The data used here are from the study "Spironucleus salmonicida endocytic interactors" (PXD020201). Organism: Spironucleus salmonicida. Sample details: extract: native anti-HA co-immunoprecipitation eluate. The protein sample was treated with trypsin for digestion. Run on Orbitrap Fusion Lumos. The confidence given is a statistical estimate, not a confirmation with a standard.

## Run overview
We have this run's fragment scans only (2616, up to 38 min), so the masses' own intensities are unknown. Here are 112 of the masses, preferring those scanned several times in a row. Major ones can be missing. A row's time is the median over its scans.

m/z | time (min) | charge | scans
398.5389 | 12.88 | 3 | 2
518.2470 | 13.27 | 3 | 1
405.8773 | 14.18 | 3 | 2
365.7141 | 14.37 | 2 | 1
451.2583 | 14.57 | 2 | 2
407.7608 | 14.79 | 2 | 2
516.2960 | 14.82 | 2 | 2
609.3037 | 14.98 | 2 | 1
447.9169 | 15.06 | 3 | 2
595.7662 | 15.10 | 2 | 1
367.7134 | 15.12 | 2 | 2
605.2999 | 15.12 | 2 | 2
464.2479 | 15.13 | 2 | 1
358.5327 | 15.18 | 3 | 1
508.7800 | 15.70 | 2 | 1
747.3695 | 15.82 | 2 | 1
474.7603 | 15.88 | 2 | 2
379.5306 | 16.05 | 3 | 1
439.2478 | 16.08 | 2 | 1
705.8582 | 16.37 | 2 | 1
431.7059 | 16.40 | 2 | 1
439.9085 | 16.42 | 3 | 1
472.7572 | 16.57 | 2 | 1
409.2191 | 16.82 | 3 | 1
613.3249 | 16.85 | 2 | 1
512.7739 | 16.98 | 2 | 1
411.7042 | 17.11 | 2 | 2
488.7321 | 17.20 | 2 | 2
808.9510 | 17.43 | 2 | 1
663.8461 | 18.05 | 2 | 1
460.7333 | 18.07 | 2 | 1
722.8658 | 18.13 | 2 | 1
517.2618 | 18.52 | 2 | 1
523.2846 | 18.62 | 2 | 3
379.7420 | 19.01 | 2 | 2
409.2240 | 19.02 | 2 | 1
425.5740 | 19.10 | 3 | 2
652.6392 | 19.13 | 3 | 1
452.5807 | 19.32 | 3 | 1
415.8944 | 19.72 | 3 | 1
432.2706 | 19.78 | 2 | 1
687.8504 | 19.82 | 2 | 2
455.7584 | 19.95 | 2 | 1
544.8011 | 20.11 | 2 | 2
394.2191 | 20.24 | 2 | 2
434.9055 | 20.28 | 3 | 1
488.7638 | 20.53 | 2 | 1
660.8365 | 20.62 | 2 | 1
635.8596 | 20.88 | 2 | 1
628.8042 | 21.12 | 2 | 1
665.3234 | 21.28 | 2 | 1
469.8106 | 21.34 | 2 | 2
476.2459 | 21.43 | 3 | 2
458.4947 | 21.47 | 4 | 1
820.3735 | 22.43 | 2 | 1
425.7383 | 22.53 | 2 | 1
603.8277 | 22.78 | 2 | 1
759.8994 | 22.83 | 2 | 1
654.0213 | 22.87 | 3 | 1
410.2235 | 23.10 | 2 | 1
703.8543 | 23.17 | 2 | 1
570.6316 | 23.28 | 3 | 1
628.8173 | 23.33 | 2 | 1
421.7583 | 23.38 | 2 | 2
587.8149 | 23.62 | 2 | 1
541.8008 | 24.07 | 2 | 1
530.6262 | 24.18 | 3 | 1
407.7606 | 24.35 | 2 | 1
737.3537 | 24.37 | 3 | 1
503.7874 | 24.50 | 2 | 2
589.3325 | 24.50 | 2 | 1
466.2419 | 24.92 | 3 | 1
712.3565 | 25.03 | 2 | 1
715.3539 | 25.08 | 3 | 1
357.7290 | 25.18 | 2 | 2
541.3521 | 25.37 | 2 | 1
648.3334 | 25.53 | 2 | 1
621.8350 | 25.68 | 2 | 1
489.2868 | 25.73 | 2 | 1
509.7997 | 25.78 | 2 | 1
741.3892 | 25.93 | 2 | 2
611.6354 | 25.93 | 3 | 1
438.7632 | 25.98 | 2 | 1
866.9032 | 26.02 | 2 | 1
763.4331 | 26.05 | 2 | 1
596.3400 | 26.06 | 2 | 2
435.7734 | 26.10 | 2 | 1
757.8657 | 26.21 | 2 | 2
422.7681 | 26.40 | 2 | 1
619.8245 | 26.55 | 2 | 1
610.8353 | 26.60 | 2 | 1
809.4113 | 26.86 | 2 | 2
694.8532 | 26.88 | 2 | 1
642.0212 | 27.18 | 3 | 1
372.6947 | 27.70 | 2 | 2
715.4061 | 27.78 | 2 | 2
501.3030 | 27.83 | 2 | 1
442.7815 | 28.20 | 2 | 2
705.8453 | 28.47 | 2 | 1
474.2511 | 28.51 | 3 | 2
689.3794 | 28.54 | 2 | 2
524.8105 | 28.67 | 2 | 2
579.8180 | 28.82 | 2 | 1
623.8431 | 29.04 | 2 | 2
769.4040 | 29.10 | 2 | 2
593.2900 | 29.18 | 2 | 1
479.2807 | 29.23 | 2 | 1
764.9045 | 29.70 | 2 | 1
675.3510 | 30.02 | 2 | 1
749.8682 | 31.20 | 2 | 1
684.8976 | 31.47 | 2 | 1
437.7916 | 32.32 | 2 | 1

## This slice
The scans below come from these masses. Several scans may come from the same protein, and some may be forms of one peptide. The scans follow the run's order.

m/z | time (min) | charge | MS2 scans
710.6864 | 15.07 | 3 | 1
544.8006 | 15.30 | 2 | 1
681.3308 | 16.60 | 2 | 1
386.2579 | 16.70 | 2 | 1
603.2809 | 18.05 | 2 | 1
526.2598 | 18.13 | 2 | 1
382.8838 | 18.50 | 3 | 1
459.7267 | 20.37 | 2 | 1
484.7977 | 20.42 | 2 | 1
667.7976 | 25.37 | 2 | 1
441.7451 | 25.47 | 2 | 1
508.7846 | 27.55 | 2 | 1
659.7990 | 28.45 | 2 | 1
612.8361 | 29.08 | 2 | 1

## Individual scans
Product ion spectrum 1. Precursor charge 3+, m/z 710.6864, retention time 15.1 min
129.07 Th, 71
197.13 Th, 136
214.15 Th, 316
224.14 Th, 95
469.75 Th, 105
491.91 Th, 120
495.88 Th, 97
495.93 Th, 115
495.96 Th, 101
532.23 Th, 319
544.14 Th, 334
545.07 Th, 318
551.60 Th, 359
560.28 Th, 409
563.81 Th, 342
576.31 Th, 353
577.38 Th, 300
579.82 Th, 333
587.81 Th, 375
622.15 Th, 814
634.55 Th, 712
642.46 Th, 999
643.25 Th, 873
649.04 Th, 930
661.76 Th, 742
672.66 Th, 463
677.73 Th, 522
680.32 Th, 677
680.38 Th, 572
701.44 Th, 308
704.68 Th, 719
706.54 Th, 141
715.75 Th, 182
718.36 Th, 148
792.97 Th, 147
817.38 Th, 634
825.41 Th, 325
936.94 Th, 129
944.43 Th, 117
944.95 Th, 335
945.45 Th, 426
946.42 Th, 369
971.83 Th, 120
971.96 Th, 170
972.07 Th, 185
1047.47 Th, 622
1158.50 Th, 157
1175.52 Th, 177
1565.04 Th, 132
Possible identities:
* QLSQKEQLQTEQEQQER (prob. 0.90)
Protein: Kinesin-like protein (SS50377_10257, V6LXR5)
Assigned peaks:
  214.15 a2
  224.14 b2-H2O
  469.75 b8-NH3(2+)
  560.28 y4
  704.68 precursor-H2O(3+)
  817.38 y6
  825.41 b7-NH3
  944.95 y15(2+)
  945.45 y15(2+) isotope
  946.42 y7
  1047.47 y8
  1158.50 y9-NH3
  1175.52 y9

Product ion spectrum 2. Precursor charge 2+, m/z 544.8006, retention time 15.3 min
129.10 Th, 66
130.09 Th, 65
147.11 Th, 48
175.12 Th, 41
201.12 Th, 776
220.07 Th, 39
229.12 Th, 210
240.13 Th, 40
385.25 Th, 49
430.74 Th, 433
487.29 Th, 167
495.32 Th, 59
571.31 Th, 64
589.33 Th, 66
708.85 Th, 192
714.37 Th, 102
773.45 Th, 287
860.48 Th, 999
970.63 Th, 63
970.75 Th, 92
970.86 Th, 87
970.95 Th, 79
Possible identities:
* DISGKQLAEK (prob. 0.85)
Protein: Kinesin-like protein (SS50377_10257, V6LXR5)
Assigned peaks:
  129.10 y1-H2O
  130.09 y1-NH3
  147.11 y1
  201.12 a2
  229.12 b2
  430.74 y8(2+)
  487.29 y9(2+)
  571.31 y5-NH3
  773.45 y7
  860.48 y8

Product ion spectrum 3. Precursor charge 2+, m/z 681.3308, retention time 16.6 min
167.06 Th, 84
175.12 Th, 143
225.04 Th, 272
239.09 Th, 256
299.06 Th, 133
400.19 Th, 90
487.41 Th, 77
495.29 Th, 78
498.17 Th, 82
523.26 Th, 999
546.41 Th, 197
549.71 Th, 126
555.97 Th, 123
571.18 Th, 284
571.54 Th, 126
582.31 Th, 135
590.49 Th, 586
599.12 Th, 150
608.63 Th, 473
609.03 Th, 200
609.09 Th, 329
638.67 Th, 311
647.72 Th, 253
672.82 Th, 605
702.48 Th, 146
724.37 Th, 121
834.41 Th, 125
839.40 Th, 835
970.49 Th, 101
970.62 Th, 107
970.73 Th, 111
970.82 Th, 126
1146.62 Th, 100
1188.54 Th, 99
Possible identities:
* RNEQPVDSFNR (prob. 0.99)
Protein: Uncharacterized protein (SS50377_25870, A0A9P8LP56)
Assigned peaks:
  175.12 y1
  400.19 b3
  523.26 y4
  672.82 precursor-NH3(2+)
  724.37 b6
  834.41 y7
  839.40 b7

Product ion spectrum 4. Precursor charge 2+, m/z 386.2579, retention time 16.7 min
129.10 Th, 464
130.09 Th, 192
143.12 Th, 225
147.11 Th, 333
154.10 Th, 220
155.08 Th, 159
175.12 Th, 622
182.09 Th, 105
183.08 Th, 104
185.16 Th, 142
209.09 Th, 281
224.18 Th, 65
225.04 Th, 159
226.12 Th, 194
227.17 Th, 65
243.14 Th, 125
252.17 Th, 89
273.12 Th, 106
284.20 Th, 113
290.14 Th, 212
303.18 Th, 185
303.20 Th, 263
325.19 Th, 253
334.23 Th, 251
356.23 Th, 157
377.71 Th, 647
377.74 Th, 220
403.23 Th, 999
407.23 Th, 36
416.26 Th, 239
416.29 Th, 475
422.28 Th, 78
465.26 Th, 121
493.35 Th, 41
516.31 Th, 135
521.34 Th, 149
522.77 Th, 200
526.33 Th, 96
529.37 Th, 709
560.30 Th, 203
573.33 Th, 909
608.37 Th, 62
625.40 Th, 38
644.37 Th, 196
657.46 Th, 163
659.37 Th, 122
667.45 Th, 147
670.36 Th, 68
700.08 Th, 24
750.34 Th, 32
Possible identities:
* NKILGVK (prob. 0.95)
Protein: Uncharacterized protein (SS50377_25870, A0A9P8LP56)
Assigned peaks:
  129.10 y1-H2O
  130.09 y1-NH3
  147.11 y1
  226.12 b2-NH3
  243.14 b2
  284.20 internal ILG
  303.20 y3
  356.23 b3
  377.74 precursor-NH3(2+)
  416.29 y4
  526.33 b5
  529.37 y5
  608.37 b6-NH3
  625.40 b6
  657.46 y6

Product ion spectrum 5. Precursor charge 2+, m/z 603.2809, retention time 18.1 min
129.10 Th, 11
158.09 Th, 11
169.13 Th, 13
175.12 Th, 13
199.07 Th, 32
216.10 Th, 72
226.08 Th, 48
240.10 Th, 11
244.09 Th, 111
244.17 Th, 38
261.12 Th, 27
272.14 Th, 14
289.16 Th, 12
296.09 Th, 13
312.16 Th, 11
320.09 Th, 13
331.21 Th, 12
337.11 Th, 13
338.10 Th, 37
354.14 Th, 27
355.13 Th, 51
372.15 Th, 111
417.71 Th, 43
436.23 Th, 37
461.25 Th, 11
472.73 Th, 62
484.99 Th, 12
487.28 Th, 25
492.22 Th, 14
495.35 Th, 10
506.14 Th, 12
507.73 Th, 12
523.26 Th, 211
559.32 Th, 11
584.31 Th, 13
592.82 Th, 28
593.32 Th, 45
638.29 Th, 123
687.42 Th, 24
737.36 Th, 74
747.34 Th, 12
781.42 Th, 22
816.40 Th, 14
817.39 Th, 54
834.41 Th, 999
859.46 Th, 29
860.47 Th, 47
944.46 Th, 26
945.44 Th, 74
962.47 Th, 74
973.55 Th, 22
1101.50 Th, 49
Against scan 3, this peptide measures about 156.10 Da lighter. Recurring here: scan 3's y1, y4 and y7. Moved by the same mass: that scan's b3 to 244.09 (b2 here).
Possible identities:
* NEQPVDSFNR (prob. 0.99)
Protein: Uncharacterized protein (SS50377_25870, A0A9P8LP56)
Assigned peaks:
  158.09 y1-NH3
  175.12 y1
  216.10 a2
  226.08 b2-H2O
  244.09 b2
  272.14 y2-NH3
  289.16 y2
  312.16 internal PVD
  354.14 b3-H2O
  355.13 b3-NH3
  372.15 b3
  417.71 y7(2+)
  436.23 y3
  472.73 y8-H2O(2+)
  523.26 y4
  638.29 y5
  737.36 y6
  816.40 y7-H2O
  817.39 y7-NH3
  834.41 y7
  944.46 y8-H2O
  945.44 y8-NH3
  962.47 y8
Apparently also in the isolation window: ETLGDKVEGVR [z=2] - y3 331.21, y5 559.32, y6 687.42, y8 859.46

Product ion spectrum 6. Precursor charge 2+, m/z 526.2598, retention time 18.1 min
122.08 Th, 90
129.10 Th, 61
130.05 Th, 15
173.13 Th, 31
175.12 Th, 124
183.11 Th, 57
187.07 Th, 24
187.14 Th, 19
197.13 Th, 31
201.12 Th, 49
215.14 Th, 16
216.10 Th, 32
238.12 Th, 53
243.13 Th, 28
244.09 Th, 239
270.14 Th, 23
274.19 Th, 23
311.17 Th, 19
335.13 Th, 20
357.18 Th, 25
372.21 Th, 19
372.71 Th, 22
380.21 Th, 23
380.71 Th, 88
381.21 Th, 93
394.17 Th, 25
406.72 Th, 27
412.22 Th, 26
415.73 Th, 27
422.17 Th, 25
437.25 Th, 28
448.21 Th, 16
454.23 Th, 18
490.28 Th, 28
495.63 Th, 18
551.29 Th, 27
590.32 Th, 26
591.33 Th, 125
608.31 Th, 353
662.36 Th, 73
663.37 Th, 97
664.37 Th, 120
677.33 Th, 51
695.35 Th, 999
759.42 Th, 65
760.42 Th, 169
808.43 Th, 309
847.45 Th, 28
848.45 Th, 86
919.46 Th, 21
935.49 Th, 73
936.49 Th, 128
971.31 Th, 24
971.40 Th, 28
Possible identities:
* GGELSGNYVR (prob. 0.99)
Protein: Kinesin-like protein (SS50377_10257, V6LXR5)
Assigned peaks:
  173.13 internal LS-CO
  175.12 y1
  183.11 internal LS-H2O
  187.07 internal GE
  201.12 internal LS
  215.14 internal EL-CO
  216.10 a3
  243.13 internal EL
  244.09 b3
  274.19 y2
  335.13 internal GNY
  357.18 b4
  422.17 internal SGNY
  437.25 y3
  551.29 y4
  608.31 y5
  677.33 y6-H2O
  695.35 y6
  808.43 y7
  919.46 y8-H2O

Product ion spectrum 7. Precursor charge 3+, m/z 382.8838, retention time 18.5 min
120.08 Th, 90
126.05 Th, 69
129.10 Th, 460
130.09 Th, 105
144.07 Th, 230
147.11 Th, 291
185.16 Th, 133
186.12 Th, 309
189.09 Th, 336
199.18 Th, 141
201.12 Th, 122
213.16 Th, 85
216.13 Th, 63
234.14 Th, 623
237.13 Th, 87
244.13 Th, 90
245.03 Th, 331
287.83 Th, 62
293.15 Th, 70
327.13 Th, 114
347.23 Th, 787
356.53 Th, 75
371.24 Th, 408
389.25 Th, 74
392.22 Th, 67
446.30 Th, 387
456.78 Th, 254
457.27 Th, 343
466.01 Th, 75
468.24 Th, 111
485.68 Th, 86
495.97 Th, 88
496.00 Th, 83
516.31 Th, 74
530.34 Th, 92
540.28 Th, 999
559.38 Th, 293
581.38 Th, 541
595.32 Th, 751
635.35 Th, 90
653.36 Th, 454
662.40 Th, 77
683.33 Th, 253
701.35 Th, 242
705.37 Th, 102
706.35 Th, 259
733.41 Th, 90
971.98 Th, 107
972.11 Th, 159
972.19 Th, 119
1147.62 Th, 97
Possible identities:
* DTQDKLVLSK (prob. 0.99)
Protein: Uncharacterized protein (SS50377_25870, A0A9P8LP56)
Assigned peaks:
  129.10 y1-H2O
  130.09 y1-NH3
  147.11 y1
  189.09 a2
  216.13 y2-H2O
  234.14 y2
  327.13 b3-H2O
  347.23 y3
  446.30 y4
  456.78 y8-H2O(2+)
  457.27 y8-NH3(2+)
  516.31 y9(2+)
  559.38 y5
  683.33 b6-H2O
  701.35 b6

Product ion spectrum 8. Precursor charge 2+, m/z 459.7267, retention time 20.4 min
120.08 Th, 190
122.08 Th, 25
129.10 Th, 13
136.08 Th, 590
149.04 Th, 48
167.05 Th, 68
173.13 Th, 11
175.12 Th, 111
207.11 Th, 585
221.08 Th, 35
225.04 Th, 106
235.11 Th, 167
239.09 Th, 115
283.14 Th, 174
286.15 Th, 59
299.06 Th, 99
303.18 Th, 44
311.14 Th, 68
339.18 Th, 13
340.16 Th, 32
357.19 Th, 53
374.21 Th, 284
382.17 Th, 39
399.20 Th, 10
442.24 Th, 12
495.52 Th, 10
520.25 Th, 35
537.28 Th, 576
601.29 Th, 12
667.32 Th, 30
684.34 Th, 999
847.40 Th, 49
Possible identities:
* AYFYAQR (prob. 0.99)
Protein: Uncharacterized protein (SS50377_25870, A0A9P8LP56)
Assigned peaks:
  120.08 imm F
  136.08 imm Y
  175.12 y1
  207.11 a2
  235.11 b2
  283.14 internal YF-CO
  286.15 y2-NH3
  303.18 y2
  311.14 internal YF
  357.19 y3-NH3
  374.21 y3
  382.17 b3
  520.25 y4-NH3
  537.28 y4
  667.32 y5-NH3
  684.34 y5
  847.40 y6

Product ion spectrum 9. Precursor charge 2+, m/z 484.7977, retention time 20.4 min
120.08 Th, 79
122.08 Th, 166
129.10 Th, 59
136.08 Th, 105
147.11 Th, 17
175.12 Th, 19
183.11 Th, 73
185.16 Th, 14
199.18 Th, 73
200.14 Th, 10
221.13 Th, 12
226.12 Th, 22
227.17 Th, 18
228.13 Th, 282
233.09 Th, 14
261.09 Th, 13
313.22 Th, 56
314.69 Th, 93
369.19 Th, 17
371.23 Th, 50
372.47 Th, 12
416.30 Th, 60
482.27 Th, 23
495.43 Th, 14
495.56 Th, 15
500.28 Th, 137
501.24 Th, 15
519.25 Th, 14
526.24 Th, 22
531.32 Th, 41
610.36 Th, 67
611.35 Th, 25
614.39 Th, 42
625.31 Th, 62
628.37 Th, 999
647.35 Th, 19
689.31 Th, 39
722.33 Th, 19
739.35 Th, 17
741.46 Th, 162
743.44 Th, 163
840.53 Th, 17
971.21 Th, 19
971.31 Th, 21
Possible identities:
* AGVIPDRLK (prob. 0.99)
Protein: Uncharacterized protein (SS50377_25870, A0A9P8LP56)
Assigned peaks:
  129.10 y1-H2O
  147.11 y1
  200.14 a3
  228.13 b3
  314.69 y5(2+)
  369.19 internal PDR
  371.23 y6(2+)
  416.30 y3
  482.27 internal IPDR
  531.32 y4
  610.36 y5-H2O
  611.35 y5-NH3
  628.37 y5
  741.46 y6
  840.53 y7

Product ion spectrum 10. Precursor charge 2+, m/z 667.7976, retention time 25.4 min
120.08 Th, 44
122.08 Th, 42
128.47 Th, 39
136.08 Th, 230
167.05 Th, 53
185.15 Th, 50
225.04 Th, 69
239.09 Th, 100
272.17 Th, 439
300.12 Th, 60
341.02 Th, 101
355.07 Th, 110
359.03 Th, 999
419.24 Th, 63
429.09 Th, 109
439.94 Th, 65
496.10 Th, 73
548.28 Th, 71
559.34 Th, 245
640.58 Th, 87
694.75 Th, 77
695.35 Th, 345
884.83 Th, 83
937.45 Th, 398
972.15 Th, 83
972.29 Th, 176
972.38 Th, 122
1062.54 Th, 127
Possible identities:
* YSM[+15.9949]NQFELMR (prob. 0.90)
Protein: Uncharacterized protein (SS50377_25870, A0A9P8LP56)
Assigned peaks:
  120.08 imm F
  136.08 imm Y
  419.24 y3
  548.28 y4
  695.35 y5
  937.45 y7

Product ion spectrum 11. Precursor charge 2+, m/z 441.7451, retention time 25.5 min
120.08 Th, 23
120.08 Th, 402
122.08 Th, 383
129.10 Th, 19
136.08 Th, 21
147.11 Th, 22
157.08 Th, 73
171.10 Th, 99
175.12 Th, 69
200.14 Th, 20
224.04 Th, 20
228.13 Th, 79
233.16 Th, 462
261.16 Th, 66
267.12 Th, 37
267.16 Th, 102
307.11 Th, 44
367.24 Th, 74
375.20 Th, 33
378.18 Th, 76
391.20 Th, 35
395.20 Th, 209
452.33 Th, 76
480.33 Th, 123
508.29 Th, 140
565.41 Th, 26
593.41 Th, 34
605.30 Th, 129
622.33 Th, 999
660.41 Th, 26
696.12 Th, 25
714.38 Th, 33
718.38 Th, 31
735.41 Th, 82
Possible identities:
* FINLYGR (prob. 0.85)
Protein: Uncharacterized protein (SS50377_25870, A0A9P8LP56)
Assigned peaks:
  120.08 imm F
  136.08 imm Y
  175.12 y1
  200.14 internal IN-CO
  228.13 internal IN
  233.16 a2
  261.16 b2
  375.20 b3
  378.18 y3-NH3
  391.20 internal NLY
  395.20 y3
  508.29 y4
  605.30 y5-NH3
  622.33 y5
  718.38 y6-NH3
  735.41 y6

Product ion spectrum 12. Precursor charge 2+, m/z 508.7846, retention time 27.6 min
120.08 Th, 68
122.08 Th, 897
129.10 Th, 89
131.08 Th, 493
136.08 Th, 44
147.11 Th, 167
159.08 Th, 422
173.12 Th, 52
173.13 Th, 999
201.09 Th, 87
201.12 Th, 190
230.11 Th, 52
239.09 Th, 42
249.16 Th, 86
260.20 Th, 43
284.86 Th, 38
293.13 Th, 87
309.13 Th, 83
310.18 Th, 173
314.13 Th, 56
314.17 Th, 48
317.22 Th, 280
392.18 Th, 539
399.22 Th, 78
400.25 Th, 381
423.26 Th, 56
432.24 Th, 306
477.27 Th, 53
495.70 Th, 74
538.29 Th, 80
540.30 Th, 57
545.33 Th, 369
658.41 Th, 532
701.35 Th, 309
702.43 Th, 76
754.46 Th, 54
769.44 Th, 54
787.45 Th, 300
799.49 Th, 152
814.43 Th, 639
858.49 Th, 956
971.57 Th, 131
Possible identities:
* SAAELLDGLK (prob. 0.99)
Protein: Uncharacterized protein (SS50377_25870, A0A9P8LP56)
Assigned peaks:
  129.10 y1-H2O
  131.08 a2
  147.11 y1
  159.08 b2
  201.09 internal AE
  230.11 b3
  260.20 y2
  314.17 internal AEL
  317.22 y3
  399.22 internal LLDG
  432.24 y4
  545.33 y5
  658.41 y6
  769.44 y7-H2O
  787.45 y7
  858.49 y8

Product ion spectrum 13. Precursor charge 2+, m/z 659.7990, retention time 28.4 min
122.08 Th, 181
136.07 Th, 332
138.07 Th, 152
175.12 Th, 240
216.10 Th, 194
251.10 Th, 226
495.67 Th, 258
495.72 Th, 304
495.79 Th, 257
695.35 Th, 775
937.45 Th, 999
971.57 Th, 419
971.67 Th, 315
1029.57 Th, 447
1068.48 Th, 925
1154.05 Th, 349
Possible identities:
* YSMNQFELMR (prob. 0.90)
Protein: Uncharacterized protein (SS50377_25870, A0A9P8LP56)
Assigned peaks:
  136.07 imm Y
  175.12 y1
  251.10 b2
  695.35 y5
  937.45 y7
  1068.48 y8

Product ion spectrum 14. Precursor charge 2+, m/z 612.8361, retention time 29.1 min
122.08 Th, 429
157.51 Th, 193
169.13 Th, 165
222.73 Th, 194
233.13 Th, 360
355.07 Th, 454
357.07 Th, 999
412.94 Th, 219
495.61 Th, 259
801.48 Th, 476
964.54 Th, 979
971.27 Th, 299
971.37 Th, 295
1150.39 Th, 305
Possible identities:
* M[+15.9949]LYLLNSLNK (prob. 0.60)
Protein: Uncharacterized protein (SS50377_25870, A0A9P8LP56), if the peptide is right
Assigned peaks:
  233.13 a2
  801.48 y7
  964.54 y8

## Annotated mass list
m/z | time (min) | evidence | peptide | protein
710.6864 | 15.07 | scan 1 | QLSQKEQLQTEQEQQER | Kinesin-like protein (V6LXR5)
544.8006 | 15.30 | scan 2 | DISGKQLAEK | Kinesin-like protein (V6LXR5)
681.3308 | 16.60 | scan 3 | RNEQPVDSFNR | Uncharacterized protein (A0A9P8LP56)
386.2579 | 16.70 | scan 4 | NKILGVK | Uncharacterized protein (A0A9P8LP56)
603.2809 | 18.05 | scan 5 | NEQPVDSFNR | Uncharacterized protein (A0A9P8LP56)
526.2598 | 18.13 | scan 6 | GGELSGNYVR | Kinesin-like protein (V6LXR5)
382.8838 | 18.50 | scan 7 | DTQDKLVLSK | Uncharacterized protein (A0A9P8LP56)
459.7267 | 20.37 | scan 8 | AYFYAQR | Uncharacterized protein (A0A9P8LP56)
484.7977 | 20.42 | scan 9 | AGVIPDRLK | Uncharacterized protein (A0A9P8LP56)
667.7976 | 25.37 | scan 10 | YSM[+15.9949]NQFELMR | Uncharacterized protein (A0A9P8LP56)
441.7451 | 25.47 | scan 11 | FINLYGR | Uncharacterized protein (A0A9P8LP56)
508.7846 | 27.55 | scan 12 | SAAELLDGLK | Uncharacterized protein (A0A9P8LP56)
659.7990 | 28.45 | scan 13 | YSMNQFELMR | Uncharacterized protein (A0A9P8LP56)
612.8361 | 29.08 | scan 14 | M[+15.9949]LYLLNSLNK (uncertain) | Uncharacterized protein (A0A9P8LP56), if the peptide is right

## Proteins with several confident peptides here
- Scans 1, 2 and 6: 3 peptides of Kinesin-like protein (SS50377_10257, V6LXR5). These scans cover residues 46-55, 460-476 and 600-609 of its 612 residues.
- Scans 3, 4, 5, 7, 8, 9, 10, 11, 12 and 13: 9 peptides of Uncharacterized protein (SS50377_25870, A0A9P8LP56). These scans cover residues 125-151, 160-169, 171-180, 205-211, 314-323 and 714-720 of its 816 residues. Scan 14 may belong here too.